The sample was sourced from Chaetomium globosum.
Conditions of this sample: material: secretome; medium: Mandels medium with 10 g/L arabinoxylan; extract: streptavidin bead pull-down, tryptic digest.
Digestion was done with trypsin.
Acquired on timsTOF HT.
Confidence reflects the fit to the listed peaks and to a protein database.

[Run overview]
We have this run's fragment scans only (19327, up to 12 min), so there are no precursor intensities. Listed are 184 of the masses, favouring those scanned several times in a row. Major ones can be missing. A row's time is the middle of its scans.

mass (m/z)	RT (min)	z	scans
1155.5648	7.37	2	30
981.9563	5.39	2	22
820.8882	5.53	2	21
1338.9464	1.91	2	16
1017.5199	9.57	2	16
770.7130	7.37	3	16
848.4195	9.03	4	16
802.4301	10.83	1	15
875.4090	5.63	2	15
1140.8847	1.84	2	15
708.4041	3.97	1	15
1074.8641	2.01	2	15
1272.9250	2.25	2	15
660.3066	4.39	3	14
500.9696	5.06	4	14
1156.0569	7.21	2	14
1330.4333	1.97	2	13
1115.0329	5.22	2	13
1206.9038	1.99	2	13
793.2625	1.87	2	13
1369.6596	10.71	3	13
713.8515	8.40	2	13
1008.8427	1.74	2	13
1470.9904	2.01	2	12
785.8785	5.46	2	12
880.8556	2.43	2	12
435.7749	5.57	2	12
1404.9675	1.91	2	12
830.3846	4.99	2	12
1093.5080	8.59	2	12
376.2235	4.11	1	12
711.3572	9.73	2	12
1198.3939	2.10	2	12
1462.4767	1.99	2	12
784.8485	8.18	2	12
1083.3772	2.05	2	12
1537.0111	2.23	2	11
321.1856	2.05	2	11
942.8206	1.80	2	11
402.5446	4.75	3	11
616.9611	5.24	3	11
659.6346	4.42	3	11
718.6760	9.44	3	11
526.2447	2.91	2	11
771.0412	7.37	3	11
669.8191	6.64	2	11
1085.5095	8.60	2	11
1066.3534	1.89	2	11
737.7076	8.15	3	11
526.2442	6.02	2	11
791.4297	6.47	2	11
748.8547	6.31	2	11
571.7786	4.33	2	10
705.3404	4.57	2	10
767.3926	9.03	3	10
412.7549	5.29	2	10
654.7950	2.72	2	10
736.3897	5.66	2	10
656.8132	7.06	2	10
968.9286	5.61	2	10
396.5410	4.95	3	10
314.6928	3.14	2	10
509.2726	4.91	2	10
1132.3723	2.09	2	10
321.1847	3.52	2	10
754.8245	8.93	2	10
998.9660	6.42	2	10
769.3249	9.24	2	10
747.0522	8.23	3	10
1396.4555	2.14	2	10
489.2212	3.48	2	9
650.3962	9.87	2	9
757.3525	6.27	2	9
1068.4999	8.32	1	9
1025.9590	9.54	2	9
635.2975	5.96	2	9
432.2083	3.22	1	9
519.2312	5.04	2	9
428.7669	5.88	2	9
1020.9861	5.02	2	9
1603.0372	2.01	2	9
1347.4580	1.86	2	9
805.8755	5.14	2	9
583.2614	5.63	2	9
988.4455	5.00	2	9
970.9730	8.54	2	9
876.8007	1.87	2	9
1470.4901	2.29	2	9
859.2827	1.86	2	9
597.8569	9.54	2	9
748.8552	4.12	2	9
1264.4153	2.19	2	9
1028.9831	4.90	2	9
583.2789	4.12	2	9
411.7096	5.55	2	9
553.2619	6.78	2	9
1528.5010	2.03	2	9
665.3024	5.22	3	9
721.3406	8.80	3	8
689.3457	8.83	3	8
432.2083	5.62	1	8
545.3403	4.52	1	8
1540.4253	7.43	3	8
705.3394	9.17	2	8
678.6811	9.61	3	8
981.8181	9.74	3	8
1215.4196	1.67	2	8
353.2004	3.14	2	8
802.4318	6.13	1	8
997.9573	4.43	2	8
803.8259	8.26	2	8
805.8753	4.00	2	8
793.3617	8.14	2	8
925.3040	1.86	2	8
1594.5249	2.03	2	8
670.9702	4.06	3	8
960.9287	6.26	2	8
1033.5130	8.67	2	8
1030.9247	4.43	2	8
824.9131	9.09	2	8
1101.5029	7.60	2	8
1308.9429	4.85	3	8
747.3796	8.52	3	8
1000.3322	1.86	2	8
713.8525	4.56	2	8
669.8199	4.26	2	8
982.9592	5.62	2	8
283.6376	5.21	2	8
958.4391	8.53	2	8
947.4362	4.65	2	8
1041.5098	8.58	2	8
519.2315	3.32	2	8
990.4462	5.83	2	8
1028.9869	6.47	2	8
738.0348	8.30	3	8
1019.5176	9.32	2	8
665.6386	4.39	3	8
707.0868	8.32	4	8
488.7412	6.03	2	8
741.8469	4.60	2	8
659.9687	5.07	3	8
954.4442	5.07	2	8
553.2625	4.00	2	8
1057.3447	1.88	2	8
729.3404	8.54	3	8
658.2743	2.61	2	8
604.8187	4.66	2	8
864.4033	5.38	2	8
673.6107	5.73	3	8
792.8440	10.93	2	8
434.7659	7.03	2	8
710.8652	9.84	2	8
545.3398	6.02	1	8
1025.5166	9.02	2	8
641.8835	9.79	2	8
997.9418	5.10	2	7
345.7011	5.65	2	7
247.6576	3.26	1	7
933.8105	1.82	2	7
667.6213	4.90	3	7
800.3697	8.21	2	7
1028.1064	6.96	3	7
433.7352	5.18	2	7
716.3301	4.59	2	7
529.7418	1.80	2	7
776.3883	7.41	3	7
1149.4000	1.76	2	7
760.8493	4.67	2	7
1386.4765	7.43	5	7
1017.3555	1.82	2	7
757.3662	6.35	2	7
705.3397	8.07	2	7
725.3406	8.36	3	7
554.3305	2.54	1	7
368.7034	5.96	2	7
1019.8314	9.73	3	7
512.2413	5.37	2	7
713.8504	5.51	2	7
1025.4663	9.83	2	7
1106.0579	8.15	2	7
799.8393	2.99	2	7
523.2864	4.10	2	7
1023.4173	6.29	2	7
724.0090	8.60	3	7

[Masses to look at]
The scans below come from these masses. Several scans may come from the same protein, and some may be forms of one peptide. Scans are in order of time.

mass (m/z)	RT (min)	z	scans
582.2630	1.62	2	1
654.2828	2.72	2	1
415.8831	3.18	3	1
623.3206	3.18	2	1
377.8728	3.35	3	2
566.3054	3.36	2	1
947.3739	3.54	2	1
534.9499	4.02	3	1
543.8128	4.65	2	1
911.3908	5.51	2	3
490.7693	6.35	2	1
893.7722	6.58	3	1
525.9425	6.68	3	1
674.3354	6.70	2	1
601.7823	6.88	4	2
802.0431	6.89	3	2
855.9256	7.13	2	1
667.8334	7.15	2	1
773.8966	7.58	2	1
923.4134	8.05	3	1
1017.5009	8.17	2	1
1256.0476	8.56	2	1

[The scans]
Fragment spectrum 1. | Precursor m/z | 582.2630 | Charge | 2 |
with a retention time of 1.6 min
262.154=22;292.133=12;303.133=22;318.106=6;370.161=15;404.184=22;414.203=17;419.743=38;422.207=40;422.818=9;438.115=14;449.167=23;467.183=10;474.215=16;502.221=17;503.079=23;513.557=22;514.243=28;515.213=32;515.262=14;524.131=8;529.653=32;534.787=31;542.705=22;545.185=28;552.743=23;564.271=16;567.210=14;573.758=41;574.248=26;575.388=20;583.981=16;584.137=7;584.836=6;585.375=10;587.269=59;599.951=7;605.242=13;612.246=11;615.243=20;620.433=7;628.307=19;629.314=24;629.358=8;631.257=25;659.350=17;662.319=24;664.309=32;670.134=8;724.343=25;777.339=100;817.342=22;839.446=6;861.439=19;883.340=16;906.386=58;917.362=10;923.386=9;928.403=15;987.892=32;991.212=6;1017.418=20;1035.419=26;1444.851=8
Match: KEEDEAEASR
Match probability: 0.99
Close rivals: -
Fragment ions:
| m/z | ion |
|---|---|
| 262.154 | y2 |
| 370.161 | b3-17 |
| 502.221 | b4 |
| 515.262 | y5-18 |
| 573.758 | parent-17(2+) |
| 631.257 | b5 |
| 662.319 | y6 |
| 777.339 | y7 |
| 906.386 | y8 |
| 1017.418 | y9-18 |
| 1035.419 | y9 |

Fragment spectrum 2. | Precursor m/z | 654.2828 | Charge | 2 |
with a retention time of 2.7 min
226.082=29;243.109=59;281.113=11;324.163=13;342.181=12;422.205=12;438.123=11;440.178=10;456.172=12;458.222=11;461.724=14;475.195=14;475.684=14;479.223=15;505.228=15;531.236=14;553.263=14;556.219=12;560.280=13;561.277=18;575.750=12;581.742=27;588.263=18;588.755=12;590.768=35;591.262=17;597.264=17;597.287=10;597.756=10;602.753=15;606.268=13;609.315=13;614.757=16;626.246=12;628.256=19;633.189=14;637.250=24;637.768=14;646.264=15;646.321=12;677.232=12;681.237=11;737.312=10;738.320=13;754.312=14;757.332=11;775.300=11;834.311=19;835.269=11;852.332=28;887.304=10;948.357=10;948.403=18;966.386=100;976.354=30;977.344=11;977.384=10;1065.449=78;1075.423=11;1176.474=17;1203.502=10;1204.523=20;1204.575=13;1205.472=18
Match: NQVNDEEGMGSK
Match probability: 0.99
Close rivals: -
Fragment ions:
| m/z | ion |
|---|---|
| 226.082 | b2-17 |
| 243.109 | b2 |
| 324.163 | b3-18 |
| 342.181 | b3 |
| 422.205 | y4 |
| 479.223 | y5 |
| 588.263 | y11-18(2+) |
| 588.755 | y11-17(2+) |
| 597.264 | y11(2+) |
| 737.312 | y7 |
| 852.332 | y8 |
| 948.357 | y9-18 |
| 966.386 | y9 |
| 1065.449 | y10 |
| 1176.474 | y11-17 |

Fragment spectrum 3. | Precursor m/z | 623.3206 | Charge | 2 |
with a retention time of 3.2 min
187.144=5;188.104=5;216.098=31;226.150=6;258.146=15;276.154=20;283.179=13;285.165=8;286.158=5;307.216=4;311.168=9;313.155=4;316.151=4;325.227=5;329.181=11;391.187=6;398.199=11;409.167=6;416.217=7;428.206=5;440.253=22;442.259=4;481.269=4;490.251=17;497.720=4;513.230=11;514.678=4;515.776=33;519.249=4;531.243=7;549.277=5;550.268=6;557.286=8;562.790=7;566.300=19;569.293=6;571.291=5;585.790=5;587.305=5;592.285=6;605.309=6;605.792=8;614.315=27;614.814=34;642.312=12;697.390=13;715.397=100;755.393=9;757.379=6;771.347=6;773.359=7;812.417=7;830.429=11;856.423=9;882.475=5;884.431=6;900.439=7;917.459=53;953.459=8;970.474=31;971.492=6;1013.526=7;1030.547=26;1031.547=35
Match: NTLSDPKVDEK
Match probability: 0.99
Close rivals: -
Fragment ions:
| m/z | ion |
|---|---|
| 188.104 | a2 |
| 216.098 | b2 |
| 258.146 | y2-18 |
| 276.154 | y2 |
| 311.168 | b3-18 |
| 316.151 | int LSD |
| 325.227 | int PKV |
| 329.181 | b3 |
| 391.187 | y3 |
| 398.199 | b4-18 |
| 416.217 | b4 |
| 440.253 | int DPKV |
| 490.251 | y4 |
| 513.230 | b5-18 |
| 515.776 | y9(2+) |
| 531.243 | b5 |
| 550.268 | b10(2+) |
| 557.286 | y10-18(2+) |
| 566.300 | y10(2+) |
| 569.293 | int PKVDE |
| 614.315 | parent-18(2+) |
| 614.814 | parent-17(2+) |
| 697.390 | y6-18 |
| 715.397 | y6 |
| 812.417 | y7-18 |
| 830.429 | y7 |
| 900.439 | y8-17 |
| 917.459 | y8 |
| 953.459 | b9-17 |
| 970.474 | b9 |
| 1013.526 | y9-17 |
| 1030.547 | y9 |

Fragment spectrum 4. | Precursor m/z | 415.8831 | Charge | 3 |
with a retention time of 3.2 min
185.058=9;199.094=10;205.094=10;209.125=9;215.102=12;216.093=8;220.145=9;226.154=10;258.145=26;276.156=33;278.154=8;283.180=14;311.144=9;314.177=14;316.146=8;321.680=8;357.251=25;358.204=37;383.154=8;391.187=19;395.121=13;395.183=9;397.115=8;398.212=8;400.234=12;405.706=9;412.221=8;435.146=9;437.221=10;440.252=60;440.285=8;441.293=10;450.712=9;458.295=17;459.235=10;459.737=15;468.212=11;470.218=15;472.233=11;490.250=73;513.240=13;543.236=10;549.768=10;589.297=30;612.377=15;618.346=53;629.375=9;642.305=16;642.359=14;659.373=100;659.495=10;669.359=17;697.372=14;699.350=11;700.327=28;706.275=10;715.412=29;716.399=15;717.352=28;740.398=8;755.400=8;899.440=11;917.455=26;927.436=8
Same neutral mass as scan 3, at another charge and at about the same time. Shared peaks include scan 3's y2, y3, y4, y6 and y8.
Match: NTLSDPKVDEK
Match probability: 0.99
Close rivals: -
Fragment ions:
| m/z | ion |
|---|---|
| 258.145 | y2-18 |
| 276.156 | y2 |
| 358.204 | y6(2+) |
| 391.187 | y3 |
| 440.252 | int DPKV |
| 450.712 | y8-17(2+) |
| 459.235 | y8(2+) |
| 472.233 | y4-18 |
| 490.250 | y4 |
| 513.240 | b5-18 |
| 618.346 | y5 |
| 715.412 | y6 |
| 899.440 | y8-18 |
| 917.455 | y8 |

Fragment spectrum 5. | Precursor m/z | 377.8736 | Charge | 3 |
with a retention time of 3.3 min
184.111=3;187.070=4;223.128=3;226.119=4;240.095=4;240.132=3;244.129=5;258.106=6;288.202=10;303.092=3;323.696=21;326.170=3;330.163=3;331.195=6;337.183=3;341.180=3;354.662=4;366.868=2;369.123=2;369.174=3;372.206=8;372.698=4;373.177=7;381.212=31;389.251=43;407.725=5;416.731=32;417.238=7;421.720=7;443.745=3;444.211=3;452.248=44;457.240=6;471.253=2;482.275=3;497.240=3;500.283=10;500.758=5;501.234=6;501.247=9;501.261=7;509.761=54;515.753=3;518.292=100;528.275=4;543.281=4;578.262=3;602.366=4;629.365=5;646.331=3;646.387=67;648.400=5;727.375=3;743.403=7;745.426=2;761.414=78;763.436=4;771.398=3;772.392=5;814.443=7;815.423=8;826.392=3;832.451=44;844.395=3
Match: LDAADKETLR
Match probability: 0.99
Close rivals: -
Fragment ions:
| m/z | ion |
|---|---|
| 187.070 | int DA |
| 244.129 | int DK |
| 258.106 | int DAA |
| 288.202 | y2 |
| 323.696 | y5(2+) |
| 372.206 | y6-18(2+) |
| 372.698 | y6-17(2+) |
| 381.212 | y6(2+) |
| 389.251 | y3 |
| 407.725 | y7-18(2+) |
| 416.731 | y7(2+) |
| 444.211 | int ADKE |
| 452.248 | y8(2+) |
| 500.283 | y4-18 |
| 500.758 | y9-18(2+) |
| 501.247 | y9-17(2+) |
| 501.261 | y4-17 |
| 509.761 | y9(2+) |
| 518.292 | y4 |
| 629.365 | y5-17 |
| 646.387 | y5 |
| 743.403 | y6-18 |
| 761.414 | y6 |
| 814.443 | y7-18 |
| 815.423 | y7-17 |
| 826.392 | b8-18 |
| 832.451 | y7 |

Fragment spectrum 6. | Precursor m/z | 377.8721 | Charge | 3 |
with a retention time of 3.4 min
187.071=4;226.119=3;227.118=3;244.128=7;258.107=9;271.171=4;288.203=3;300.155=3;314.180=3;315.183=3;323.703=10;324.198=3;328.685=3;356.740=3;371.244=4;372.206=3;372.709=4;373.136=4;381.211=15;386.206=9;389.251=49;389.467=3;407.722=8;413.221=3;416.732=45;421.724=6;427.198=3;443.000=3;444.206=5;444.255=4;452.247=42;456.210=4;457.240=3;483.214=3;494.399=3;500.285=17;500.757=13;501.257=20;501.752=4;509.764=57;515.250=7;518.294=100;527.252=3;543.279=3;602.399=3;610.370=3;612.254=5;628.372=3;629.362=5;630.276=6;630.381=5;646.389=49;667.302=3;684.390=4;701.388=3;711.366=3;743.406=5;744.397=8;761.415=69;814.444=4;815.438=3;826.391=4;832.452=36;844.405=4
Same precursor as scan 5 and at about the same time. Recurring here: scan 5's y4, y5, y6, y6(2+), y7, y7(2+), y8(2+) and y9(2+).
Match: LDAADKETLR
Match probability: 0.99
Close rivals: -
Fragment ions:
| m/z | ion |
|---|---|
| 187.071 | int DA |
| 244.128 | int DK |
| 258.107 | int DAA |
| 288.203 | y2 |
| 300.155 | b3 |
| 315.183 | y5-17(2+) |
| 371.244 | y3-18 |
| 372.206 | y6-18(2+) |
| 373.136 | int DAAD |
| 381.211 | y6(2+) |
| 386.206 | int AADK |
| 389.251 | y3 |
| 407.722 | y7-18(2+) |
| 416.732 | y7(2+) |
| 444.206 | int ADKE |
| 452.247 | y8(2+) |
| 500.285 | y4-18 |
| 500.757 | y9-18(2+) |
| 509.764 | y9(2+) |
| 518.294 | y4 |
| 628.372 | y5-18 |
| 629.362 | y5-17 |
| 646.389 | y5 |
| 743.406 | y6-18 |
| 761.415 | y6 |
| 814.444 | y7-18 |
| 826.391 | b8-18 |
| 832.452 | y7 |
| 844.405 | b8 |

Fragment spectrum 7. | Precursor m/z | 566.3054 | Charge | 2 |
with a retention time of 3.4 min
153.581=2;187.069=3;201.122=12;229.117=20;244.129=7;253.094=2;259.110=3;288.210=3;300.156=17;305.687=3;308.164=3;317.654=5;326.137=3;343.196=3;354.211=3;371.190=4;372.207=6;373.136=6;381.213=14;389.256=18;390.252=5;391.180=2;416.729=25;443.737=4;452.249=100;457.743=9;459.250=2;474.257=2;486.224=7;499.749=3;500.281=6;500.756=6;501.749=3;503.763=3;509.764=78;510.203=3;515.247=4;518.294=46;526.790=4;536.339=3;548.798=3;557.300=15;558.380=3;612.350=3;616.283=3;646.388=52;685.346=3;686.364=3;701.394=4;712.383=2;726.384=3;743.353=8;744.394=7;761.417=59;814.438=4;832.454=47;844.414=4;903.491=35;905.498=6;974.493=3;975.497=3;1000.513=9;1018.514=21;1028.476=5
Same neutral mass as scan 6, at another charge and at about the same time. Recurring here: that scan's y4, y5, y6, y6(2+), y7, y7(2+), y8(2+) and y9(2+).
Match: LDAADKETLR
Match probability: 0.99
Close rivals: -
Fragment ions:
| m/z | ion |
|---|---|
| 201.122 | a2 |
| 229.117 | b2 |
| 244.129 | int DK |
| 300.156 | b3 |
| 343.196 | a4 |
| 371.190 | b4 |
| 372.207 | y6-18(2+) |
| 373.136 | int DAAD |
| 381.213 | y6(2+) |
| 389.256 | y3 |
| 416.729 | y7(2+) |
| 443.737 | y8-17(2+) |
| 452.249 | y8(2+) |
| 486.224 | b5 |
| 500.281 | y4-18 |
| 500.756 | y9-18(2+) |
| 509.764 | y9(2+) |
| 518.294 | y4 |
| 557.300 | parent-18(2+) |
| 646.388 | y5 |
| 743.353 | b7 |
| 744.394 | y6-17 |
| 761.417 | y6 |
| 814.438 | y7-18 |
| 832.454 | y7 |
| 844.414 | b8 |
| 903.491 | y8 |
| 1000.513 | y9-18 |
| 1018.514 | y9 |

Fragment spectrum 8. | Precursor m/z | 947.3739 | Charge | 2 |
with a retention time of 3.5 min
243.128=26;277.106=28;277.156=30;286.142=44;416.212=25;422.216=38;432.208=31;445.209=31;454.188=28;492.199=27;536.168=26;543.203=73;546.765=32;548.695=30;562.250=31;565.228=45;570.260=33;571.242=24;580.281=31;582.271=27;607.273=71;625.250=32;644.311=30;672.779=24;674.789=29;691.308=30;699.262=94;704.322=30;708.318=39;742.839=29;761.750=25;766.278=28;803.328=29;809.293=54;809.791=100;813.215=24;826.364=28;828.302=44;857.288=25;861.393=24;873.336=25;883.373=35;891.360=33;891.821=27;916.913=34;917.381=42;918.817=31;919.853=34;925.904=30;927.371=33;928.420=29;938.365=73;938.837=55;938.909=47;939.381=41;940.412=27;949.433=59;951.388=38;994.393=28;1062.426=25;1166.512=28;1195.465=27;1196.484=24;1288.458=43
Match: LYSGGETGGEDEPDSHDE
Match probability: 0.55
Close rivals: -
Fragment ions:
| m/z | ion |
|---|---|
| 277.156 | b2 |
| 607.273 | b6 |
| 699.262 | y6 |
| 708.318 | b7 |
| 809.293 | y16(2+) |
| 809.791 | y16(2+) isotope |
| 828.302 | y7 |
| 938.365 | parent-18(2+) |
| 938.837 | parent-17(2+) |
| 951.388 | b10 |
| 1195.465 | b12 |

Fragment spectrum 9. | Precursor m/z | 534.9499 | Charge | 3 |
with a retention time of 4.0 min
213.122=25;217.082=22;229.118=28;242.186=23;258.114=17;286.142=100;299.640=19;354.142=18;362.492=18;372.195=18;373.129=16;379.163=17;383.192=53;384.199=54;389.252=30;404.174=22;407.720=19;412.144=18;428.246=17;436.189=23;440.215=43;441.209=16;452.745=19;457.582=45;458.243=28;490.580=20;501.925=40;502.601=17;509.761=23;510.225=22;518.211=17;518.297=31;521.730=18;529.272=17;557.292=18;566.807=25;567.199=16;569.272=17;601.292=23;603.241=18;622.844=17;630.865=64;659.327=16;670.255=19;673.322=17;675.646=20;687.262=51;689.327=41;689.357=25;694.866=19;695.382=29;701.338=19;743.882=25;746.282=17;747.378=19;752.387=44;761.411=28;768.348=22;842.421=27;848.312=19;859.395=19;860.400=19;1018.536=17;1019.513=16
Relative to scan 5, the neutral mass is about 471.23 Da heavier. Recurring here: scan 5's y3, y4, y6 and y9(2+).
Match: VDEKLDAADKETLR
Match probability: 0.90
Close rivals: -
Fragment ions:
| m/z | ion |
|---|---|
| 389.252 | y3 |
| 407.720 | y7-18(2+) |
| 501.925 | y13(3+) |
| 509.761 | y9(2+) |
| 518.297 | y4 |
| 529.272 | parent-17(3+) |
| 557.292 | y10-18(2+) |
| 694.866 | y12(2+) |
| 743.882 | y13-17(2+) |
| 752.387 | y13(2+) |
| 761.411 | y6 |
| 842.421 | b8 |
| 1018.536 | y9 |

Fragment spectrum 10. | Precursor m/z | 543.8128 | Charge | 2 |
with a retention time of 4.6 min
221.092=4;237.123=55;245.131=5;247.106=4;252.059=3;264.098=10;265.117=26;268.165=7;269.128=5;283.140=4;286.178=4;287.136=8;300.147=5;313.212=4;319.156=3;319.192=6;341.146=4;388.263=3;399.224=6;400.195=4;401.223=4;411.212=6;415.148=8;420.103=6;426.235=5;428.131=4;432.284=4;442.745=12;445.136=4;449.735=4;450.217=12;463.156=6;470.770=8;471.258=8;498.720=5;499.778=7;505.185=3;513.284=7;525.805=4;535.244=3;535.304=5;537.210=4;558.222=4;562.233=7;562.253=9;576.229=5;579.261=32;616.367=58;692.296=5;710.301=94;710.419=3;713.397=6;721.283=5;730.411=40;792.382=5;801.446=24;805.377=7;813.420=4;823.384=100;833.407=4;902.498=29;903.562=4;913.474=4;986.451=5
Match: ALTANPSLTAK
Match probability: 0.99
Close rivals: -
Fragment ions:
| m/z | ion |
|---|---|
| 268.165 | b3-18 |
| 283.140 | int ANP |
| 286.178 | b3 |
| 287.136 | int TAN |
| 319.192 | y3 |
| 399.224 | int PSLT |
| 401.223 | y8(2+) |
| 432.284 | y4 |
| 442.745 | y9-18(2+) |
| 471.258 | b5 |
| 499.778 | y10-17(2+) |
| 535.304 | parent-17(2+) |
| 616.367 | y6 |
| 713.397 | y7-17 |
| 730.411 | y7 |
| 801.446 | y8 |
| 902.498 | y9 |

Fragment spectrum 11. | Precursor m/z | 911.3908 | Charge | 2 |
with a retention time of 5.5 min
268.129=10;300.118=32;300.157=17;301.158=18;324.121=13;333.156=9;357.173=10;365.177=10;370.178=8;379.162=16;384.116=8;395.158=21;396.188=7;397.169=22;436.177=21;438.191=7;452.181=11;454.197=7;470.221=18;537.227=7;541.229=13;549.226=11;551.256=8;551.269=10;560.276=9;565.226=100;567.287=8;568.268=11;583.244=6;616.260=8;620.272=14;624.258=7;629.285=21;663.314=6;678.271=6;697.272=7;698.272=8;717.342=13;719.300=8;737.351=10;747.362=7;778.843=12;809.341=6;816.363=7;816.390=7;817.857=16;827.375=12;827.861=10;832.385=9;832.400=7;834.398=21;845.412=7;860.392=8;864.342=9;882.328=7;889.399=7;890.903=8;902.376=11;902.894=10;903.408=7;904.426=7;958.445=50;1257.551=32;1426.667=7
Match: not identified

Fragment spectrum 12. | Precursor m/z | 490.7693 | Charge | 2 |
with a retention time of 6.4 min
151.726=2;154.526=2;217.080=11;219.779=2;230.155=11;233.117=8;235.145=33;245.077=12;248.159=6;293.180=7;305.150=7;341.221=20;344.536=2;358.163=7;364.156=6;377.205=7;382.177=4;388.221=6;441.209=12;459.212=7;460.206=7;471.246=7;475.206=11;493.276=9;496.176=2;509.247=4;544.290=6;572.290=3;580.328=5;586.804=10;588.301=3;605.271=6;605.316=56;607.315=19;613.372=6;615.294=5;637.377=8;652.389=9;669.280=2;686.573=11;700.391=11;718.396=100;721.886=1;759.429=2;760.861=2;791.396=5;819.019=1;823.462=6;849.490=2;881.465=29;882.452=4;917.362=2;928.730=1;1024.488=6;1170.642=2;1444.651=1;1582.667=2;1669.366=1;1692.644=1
Match: VYLLDETK
Match probability: 0.99
Close rivals: -
Fragment ions:
| m/z | ion |
|---|---|
| 217.080 | int DE-28 |
| 235.145 | a2 |
| 245.077 | int DE |
| 248.159 | y2 |
| 358.163 | int LDE |
| 377.205 | y3 |
| 459.212 | int LDET |
| 471.246 | int LLDE |
| 475.206 | y4-17 |
| 605.316 | y5 |
| 700.391 | y6-18 |
| 718.396 | y6 |
| 881.465 | y7 |

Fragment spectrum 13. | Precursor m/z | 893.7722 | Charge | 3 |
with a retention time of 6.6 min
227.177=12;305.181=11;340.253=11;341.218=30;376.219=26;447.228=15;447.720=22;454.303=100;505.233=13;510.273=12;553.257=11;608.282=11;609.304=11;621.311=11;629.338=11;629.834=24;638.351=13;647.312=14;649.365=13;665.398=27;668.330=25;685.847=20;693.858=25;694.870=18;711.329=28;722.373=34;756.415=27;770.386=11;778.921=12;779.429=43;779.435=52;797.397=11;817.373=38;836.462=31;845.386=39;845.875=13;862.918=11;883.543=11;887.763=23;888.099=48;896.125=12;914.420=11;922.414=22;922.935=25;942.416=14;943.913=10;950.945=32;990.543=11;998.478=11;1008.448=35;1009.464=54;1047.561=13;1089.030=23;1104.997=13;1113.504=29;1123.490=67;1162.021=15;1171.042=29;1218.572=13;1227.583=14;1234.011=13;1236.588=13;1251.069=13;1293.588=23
Match: IIINPNNGPGGPNQGIDDPQYEAGTK
Match probability: 0.99
Close rivals: -
Fragment ions:
| m/z | ion |
|---|---|
| 227.177 | b2 |
| 305.181 | y3 |
| 340.253 | b3 |
| 341.218 | int IIN |
| 376.219 | y4 |
| 447.228 | y8(2+) |
| 454.303 | b4 |
| 647.312 | y12(2+) |
| 665.398 | b6 |
| 668.330 | y6 |
| 711.329 | y13(2+) |
| 779.435 | b7 |
| 836.462 | b8 |
| 845.386 | y16(2+) |
| 887.763 | parent-18(3+) |
| 888.099 | parent-17(3+) |
| 922.414 | y18(2+) |
| 942.416 | y19-17(2+) |
| 950.945 | y19(2+) |
| 990.543 | b10 |
| 1008.448 | y9 |
| 1047.561 | b11 |
| 1104.997 | y22-17(2+) |
| 1113.504 | y22(2+) |
| 1123.490 | y10 |
| 1162.021 | y23-17(2+) |
| 1218.572 | y11-18 |
| 1236.588 | y11 |
| 1293.588 | y12 |

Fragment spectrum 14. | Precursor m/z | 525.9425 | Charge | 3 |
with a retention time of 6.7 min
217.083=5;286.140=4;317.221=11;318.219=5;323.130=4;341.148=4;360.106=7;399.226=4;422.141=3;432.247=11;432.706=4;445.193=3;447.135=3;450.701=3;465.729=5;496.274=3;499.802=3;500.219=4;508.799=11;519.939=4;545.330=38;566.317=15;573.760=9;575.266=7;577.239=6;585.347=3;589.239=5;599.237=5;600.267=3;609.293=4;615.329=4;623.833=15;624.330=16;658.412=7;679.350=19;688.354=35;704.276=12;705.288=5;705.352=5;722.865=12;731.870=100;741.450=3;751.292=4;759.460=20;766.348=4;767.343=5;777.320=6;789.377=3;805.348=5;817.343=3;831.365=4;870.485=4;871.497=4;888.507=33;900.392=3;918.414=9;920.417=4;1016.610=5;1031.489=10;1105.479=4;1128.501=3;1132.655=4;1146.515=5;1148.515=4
Match: ISEDDKETILDAVK
Match probability: 0.99
Close rivals: -
Fragment ions:
| m/z | ion |
|---|---|
| 217.083 | int SE |
| 286.140 | int DAV |
| 317.221 | y3 |
| 360.106 | int EDD |
| 399.226 | int LDAV |
| 432.247 | y4 |
| 445.193 | b4 |
| 447.135 | int SEDD |
| 450.701 | b8-18(2+) |
| 499.802 | y9-18(2+) |
| 508.799 | y9(2+) |
| 519.939 | parent-18(3+) |
| 545.330 | y5 |
| 566.317 | y10(2+) |
| 623.833 | y11(2+) |
| 624.330 | y11(2+) isotope |
| 658.412 | y6 |
| 679.350 | y12-18(2+) |
| 688.354 | y12(2+) |
| 722.865 | y13-18(2+) |
| 731.870 | y13(2+) |
| 741.450 | y7-18 |
| 759.460 | y7 |
| 870.485 | y8-18 |
| 888.507 | y8 |
| 900.392 | b8-18 |
| 918.414 | b8 |
| 1016.610 | y9 |
| 1031.489 | b9 |

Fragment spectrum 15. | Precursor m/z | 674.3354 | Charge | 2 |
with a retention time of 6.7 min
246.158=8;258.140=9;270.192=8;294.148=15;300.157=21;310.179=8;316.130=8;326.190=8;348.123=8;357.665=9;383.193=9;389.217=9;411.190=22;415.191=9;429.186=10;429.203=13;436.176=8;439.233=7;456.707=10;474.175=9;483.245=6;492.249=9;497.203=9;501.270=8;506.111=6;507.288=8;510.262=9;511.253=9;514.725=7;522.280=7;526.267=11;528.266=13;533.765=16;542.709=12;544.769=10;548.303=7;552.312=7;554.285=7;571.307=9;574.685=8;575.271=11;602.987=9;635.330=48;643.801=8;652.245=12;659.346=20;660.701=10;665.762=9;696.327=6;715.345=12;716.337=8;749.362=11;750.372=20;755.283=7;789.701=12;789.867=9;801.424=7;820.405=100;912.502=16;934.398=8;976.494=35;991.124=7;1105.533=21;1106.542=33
Match: ELEGVANPIMM[Oxidation]K
Match probability: 0.90
Close rivals: ELEGVANPIM[Oxidation]MK (0.10)
The site of the modification is ambiguous.
Fragment ions, assuming the first:
| m/z | ion |
|---|---|
| 294.148 | y2 |
| 300.157 | int LEG |
| 411.190 | b4-18 |
| 429.203 | b4 |
| 510.262 | b5-18 |
| 528.266 | b5 |
| 544.769 | y10-17(2+) |
| 635.330 | y5 |
| 696.327 | b7-17 |
| 749.362 | y6 |
| 820.405 | y7 |
| 912.502 | y9-64 |
| 976.494 | y9 |
| 1105.533 | y10 |

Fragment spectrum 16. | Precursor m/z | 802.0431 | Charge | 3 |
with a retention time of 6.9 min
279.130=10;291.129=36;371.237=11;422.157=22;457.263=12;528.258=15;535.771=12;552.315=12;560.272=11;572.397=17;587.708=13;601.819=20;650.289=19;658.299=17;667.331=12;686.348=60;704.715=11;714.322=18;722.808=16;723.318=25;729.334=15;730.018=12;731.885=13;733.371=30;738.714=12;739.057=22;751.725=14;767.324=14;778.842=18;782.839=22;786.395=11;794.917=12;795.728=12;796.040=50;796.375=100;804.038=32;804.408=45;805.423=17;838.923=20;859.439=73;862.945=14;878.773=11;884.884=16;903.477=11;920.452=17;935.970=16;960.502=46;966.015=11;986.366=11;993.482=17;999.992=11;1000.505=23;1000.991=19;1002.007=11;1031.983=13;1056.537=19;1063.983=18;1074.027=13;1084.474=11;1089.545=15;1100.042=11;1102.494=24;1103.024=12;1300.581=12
Match: EEYEEHQKELEGVANPIMMK
Match probability: 0.90
Close rivals: -
Fragment ions:
| m/z | ion |
|---|---|
| 422.157 | b3 |
| 601.819 | y11(2+) |
| 658.299 | b10(2+) |
| 722.808 | b11(2+) |
| 733.371 | y6 |
| 796.040 | parent-18(3+) |
| 796.375 | parent-17(3+) |
| 804.408 | y7 |
| 862.945 | y15(2+) |
| 884.884 | b15-17(2+) |
| 903.477 | y8 |
| 960.502 | y9 |
| 1063.983 | b18(2+) |
| 1089.545 | y10 |

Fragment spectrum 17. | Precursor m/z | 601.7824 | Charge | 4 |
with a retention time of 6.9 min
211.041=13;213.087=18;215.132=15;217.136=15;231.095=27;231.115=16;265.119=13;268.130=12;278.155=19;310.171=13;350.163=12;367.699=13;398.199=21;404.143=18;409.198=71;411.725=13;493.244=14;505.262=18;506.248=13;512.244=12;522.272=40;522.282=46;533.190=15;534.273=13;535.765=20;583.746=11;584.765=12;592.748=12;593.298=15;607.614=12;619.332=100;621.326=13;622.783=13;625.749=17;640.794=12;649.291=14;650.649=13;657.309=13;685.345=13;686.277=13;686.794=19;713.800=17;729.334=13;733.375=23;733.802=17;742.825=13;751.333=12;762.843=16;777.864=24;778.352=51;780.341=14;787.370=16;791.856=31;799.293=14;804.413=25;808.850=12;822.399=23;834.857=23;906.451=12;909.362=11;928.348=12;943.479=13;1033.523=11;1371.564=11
Match: EEYEEHQKELEGVANPIMMK
Match probability: 0.90
Close rivals: -
Fragment ions:
| m/z | ion |
|---|---|
| 231.095 | a2 |
| 278.155 | y2 |
| 310.171 | y5(2+) |
| 404.143 | b3-18 |
| 409.198 | y3 |
| 505.262 | y4-17 |
| 522.282 | y4 |
| 533.190 | b4-18 |
| 592.748 | b9-18(2+) |
| 593.298 | y11-17(2+) |
| 619.332 | y5 |
| 649.291 | b10-18(2+) |
| 713.800 | b11-18(2+) |
| 733.375 | y6 |
| 742.825 | b12-17(2+) |
| 751.333 | b12(2+) |
| 791.856 | b13-18(2+) |
| 799.293 | b6-18 |
| 804.413 | y7 |
| 928.348 | b7-17 |
| 943.479 | y9-17 |

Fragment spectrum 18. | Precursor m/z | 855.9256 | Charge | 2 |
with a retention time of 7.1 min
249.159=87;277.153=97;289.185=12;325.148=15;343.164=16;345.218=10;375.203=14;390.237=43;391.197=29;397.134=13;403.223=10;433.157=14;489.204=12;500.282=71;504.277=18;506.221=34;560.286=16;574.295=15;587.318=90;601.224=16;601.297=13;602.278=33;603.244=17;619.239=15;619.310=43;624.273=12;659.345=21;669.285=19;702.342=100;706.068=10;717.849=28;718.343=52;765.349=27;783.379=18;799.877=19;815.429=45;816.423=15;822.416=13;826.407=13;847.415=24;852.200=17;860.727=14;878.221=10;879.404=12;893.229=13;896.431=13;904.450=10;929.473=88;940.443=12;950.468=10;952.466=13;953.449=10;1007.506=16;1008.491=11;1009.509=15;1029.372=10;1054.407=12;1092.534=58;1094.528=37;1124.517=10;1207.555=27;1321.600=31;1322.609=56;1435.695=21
Match: LYINDYNLDSPNAAK
Match probability: 0.99
Close rivals: -
Fragment ions:
| m/z | ion |
|---|---|
| 249.159 | a2 |
| 277.153 | b2 |
| 289.185 | y3 |
| 343.164 | y7-17(2+) |
| 390.237 | b3 |
| 391.197 | int YIN |
| 403.223 | y4 |
| 500.282 | y5 |
| 504.277 | b4 |
| 506.221 | int YIND |
| 587.318 | y6 |
| 601.297 | b5-18 |
| 602.278 | b5-17 |
| 619.310 | b5 |
| 702.342 | y7 |
| 717.849 | y13(2+) |
| 765.349 | b6-17 |
| 815.429 | y8 |
| 847.415 | parent-17(2+) |
| 879.404 | b7-17 |
| 896.431 | b7 |
| 929.473 | y9 |
| 1009.509 | b8 |
| 1092.534 | y10 |
| 1124.517 | b9 |
| 1207.555 | y11 |
| 1321.600 | y12 |

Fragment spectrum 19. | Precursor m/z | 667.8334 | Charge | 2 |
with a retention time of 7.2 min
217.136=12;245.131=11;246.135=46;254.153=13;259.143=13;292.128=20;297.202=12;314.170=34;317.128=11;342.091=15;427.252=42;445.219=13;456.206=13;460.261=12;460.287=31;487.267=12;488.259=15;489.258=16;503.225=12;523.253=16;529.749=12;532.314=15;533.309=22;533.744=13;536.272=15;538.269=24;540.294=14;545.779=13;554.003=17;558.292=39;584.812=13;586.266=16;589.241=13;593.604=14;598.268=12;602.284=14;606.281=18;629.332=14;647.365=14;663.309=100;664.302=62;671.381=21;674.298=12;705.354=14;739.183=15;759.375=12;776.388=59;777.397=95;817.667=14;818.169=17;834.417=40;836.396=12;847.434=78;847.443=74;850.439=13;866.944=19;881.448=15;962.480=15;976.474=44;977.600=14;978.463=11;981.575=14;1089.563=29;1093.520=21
Match: LGAMQGMGEALTR
Match probability: 0.85
Close rivals: -
Fragment ions:
| m/z | ion |
|---|---|
| 259.143 | y2-17 |
| 460.287 | y4 |
| 602.284 | y12-18(2+) |
| 629.332 | y6-17 |
| 777.397 | y7 |
| 834.417 | y8 |
| 962.480 | y9 |
| 1093.520 | y10 |

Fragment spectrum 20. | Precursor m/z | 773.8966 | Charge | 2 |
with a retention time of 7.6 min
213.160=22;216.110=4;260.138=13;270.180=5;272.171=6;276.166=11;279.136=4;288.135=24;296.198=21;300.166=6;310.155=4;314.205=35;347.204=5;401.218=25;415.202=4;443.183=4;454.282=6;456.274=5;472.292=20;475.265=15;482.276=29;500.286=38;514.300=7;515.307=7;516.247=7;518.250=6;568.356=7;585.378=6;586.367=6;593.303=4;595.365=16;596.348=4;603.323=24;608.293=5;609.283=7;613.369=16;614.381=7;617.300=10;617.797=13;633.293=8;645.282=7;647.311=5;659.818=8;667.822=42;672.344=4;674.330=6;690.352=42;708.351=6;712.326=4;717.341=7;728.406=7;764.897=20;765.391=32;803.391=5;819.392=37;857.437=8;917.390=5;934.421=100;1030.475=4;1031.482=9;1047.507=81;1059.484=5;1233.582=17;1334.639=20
Match: IVTWLDESQQATR
Match probability: 0.99
Close rivals: -
Fragment ions:
| m/z | ion |
|---|---|
| 213.160 | b2 |
| 260.138 | int TW-28 |
| 276.166 | y2 |
| 288.135 | int TW |
| 296.198 | b3-18 |
| 314.205 | b3 |
| 347.204 | y3 |
| 401.218 | int TWL |
| 472.292 | a4 |
| 475.265 | y4 |
| 482.276 | b4-18 |
| 500.286 | b4 |
| 516.247 | int TWLD |
| 585.378 | a5 |
| 595.365 | b5-18 |
| 603.323 | y5 |
| 608.293 | y10-18(2+) |
| 613.369 | b5 |
| 617.300 | y10(2+) |
| 617.797 | y10(2+) isotope |
| 667.822 | y11(2+) |
| 672.344 | y6-18 |
| 690.352 | y6 |
| 708.351 | y12-18(2+) |
| 728.406 | b6 |
| 764.897 | parent-18(2+) |
| 765.391 | parent-17(2+) |
| 819.392 | y7 |
| 857.437 | b7 |
| 917.390 | y8-17 |
| 934.421 | y8 |
| 1030.475 | y9-17 |
| 1047.507 | y9 |
| 1233.582 | y10 |
| 1334.639 | y11 |

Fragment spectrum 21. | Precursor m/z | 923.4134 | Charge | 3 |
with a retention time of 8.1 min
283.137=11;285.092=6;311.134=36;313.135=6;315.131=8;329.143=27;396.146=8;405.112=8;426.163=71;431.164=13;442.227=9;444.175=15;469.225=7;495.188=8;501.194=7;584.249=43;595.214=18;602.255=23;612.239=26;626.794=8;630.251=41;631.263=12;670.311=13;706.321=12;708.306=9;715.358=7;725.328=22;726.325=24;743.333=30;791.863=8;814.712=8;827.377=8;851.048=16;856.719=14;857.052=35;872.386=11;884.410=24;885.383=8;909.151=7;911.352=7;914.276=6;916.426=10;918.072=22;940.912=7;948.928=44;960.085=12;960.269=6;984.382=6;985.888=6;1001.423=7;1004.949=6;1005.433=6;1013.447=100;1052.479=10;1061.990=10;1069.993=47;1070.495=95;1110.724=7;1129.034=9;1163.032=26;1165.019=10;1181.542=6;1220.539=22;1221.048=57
Match: EAQDWLEENAATASAEDFEEQKEK
Match probability: 0.99
Close rivals: -
Fragment ions:
| m/z | ion |
|---|---|
| 311.134 | b3-18 |
| 315.131 | int AQD |
| 329.143 | b3 |
| 426.163 | b4-18 |
| 444.175 | b4 |
| 602.255 | a5 |
| 612.239 | b5-18 |
| 626.794 | y10(2+) |
| 630.251 | b5 |
| 670.311 | y11(2+) |
| 725.328 | b6-18 |
| 743.333 | b6 |
| 791.863 | y14(2+) |
| 827.377 | y15(2+) |
| 856.719 | y22(3+) |
| 857.052 | y22(3+) isotope |
| 872.386 | b7 |
| 884.410 | y16(2+) |
| 948.928 | y17(2+) |
| 984.382 | b8-17 |
| 1001.423 | b8 |
| 1004.949 | y18-17(2+) |
| 1013.447 | y18(2+) |
| 1052.479 | y8 |
| 1069.993 | y19(2+) |
| 1070.495 | y19(2+) isotope |
| 1163.032 | y20(2+) |
| 1181.542 | y9 |
| 1220.539 | y21(2+) |
| 1221.048 | y21(2+) isotope |

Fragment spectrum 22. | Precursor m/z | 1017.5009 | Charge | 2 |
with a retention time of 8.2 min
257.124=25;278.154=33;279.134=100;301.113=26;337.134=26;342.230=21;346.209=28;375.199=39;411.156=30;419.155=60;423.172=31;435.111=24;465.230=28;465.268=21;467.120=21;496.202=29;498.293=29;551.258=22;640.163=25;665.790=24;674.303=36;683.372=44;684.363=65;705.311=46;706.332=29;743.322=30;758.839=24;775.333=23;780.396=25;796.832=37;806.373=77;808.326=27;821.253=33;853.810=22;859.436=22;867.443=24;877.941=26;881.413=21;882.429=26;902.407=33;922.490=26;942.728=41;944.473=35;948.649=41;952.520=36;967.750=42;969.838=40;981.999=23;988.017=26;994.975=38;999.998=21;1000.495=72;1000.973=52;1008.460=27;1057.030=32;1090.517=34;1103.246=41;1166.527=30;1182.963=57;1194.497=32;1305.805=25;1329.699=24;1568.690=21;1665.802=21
Match: NAAIIEANFGQVTPENSMK
Match probability: 0.90
Close rivals: -
Fragment ions:
| m/z | ion |
|---|---|
| 257.124 | b3 |
| 278.154 | y2 |
| 683.372 | b7 |
| 705.311 | y6 |
| 780.396 | b8-17 |
| 806.373 | y7 |
| 944.473 | b9 |
| 1090.517 | y10 |
| 1329.699 | b13 |

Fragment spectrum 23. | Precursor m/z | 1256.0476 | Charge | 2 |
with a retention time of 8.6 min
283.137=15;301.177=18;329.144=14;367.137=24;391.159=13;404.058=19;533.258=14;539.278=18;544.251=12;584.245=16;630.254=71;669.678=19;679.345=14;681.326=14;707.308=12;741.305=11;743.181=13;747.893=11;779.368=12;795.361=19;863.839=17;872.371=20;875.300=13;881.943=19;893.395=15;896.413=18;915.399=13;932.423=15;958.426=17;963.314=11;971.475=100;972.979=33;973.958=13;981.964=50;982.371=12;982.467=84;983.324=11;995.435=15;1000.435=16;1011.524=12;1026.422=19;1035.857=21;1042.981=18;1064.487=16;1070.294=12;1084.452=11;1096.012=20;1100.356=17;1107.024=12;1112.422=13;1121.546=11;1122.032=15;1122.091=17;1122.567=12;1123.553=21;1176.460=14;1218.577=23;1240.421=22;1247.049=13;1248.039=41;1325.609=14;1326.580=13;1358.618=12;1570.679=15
Against scan 21, the neutral mass is about 257.14 Da lighter. Shared peaks include scan 21's b3, b5 and b7.
Match: EAQDWLEENAATASAEDFEEQK
Match probability: 0.90
Close rivals: -
Fragment ions:
| m/z | ion |
|---|---|
| 329.144 | b3 |
| 533.258 | y4 |
| 630.254 | b5 |
| 795.361 | y6 |
| 872.371 | b7 |
| 932.423 | y17-18(2+) |
| 995.435 | y8 |
| 1247.049 | parent-18(2+) |
| 1325.609 | y12 |
| 1570.679 | b15-17 |

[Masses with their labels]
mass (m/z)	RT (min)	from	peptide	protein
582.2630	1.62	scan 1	KEEDEAEASR	Heat shock 70 kDa protein (Q2GUU2)
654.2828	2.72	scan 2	NQVNDEEGMGSK	Endoplasmic reticulum chaperone BIP (Q2GS48)
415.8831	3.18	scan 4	NTLSDPKVDEK	Heat shock 70 kDa protein (Q2GUU2)
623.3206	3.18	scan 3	NTLSDPKVDEK	Heat shock 70 kDa protein (Q2GUU2)
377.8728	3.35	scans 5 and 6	LDAADKETLR	Heat shock 70 kDa protein (Q2GUU2)
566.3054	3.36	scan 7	LDAADKETLR	Heat shock 70 kDa protein (Q2GUU2)
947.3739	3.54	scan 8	LYSGGETGGEDEPDSHDE (uncertain)	Endoplasmic reticulum chaperone BIP (Q2GS48), if the peptide is right
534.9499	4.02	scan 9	VDEKLDAADKETLR	Heat shock 70 kDa protein (Q2GUU2)
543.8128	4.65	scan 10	ALTANPSLTAK	Spherulin-4 (Q2GX85)
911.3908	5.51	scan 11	unassigned	-
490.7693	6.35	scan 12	VYLLDETK	Glucanase (Q2GU79)
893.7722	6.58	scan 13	IIINPNNGPGGPNQGIDDPQYEAGTK	Spherulin-4 (Q2GX85)
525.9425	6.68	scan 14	ISEDDKETILDAVK	Endoplasmic reticulum chaperone BIP (Q2GS48)
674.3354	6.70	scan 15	ELEGVANPIMM[Oxidation]K (site uncertain)	Heat shock 70 kDa protein (Q2GUU2)
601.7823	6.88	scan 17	EEYEEHQKELEGVANPIMMK	Heat shock 70 kDa protein (Q2GUU2)
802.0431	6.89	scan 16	EEYEEHQKELEGVANPIMMK	Heat shock 70 kDa protein (Q2GUU2)
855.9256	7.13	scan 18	LYINDYNLDSPNAAK	Beta-xylanase (Q2GTY2)
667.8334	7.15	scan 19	LGAMQGMGEALTR	Glucanase (Q2GU79)
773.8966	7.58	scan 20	IVTWLDESQQATR	Heat shock 70 kDa protein (Q2GUU2)
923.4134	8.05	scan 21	EAQDWLEENAATASAEDFEEQKEK	Endoplasmic reticulum chaperone BIP (Q2GS48)
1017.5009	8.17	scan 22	NAAIIEANFGQVTPENSMK	Beta-xylanase (Q2GTY2)
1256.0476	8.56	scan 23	EAQDWLEENAATASAEDFEEQK	Endoplasmic reticulum chaperone BIP (Q2GS48)

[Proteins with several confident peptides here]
- Scans 1, 3, 4, 5, 6, 7, 9, 15, 16, 17 and 20: 7 peptides of Heat shock 70 kDa protein (CHGG_08262, Q2GUU2). These scans cover residues 525-534, 550-570 and 576-608 of its 656 residues.
- Scans 2, 14, 21 and 23: 4 peptides of Endoplasmic reticulum chaperone BIP (CHGG_09206, Q2GS48). These scans cover residues 582-631 of its 661 residues. Scan 8 may belong here too.
- Scans 10 and 13: 2 peptides of Spherulin-4 (CHGG_07419, Q2GX85). These scans cover residues 39-75 of its 311 residues.
- Scans 12 and 19: 2 peptides of Glucanase (CHGG_08475, Q2GU79). These scans cover residues 126-133 and 345-357 of its 441 residues.
- Scans 18 and 22: 2 peptides of Beta-xylanase (CHGG_08572, Q2GTY2). These scans cover residues 54-72 and 191-205 of its 326 residues.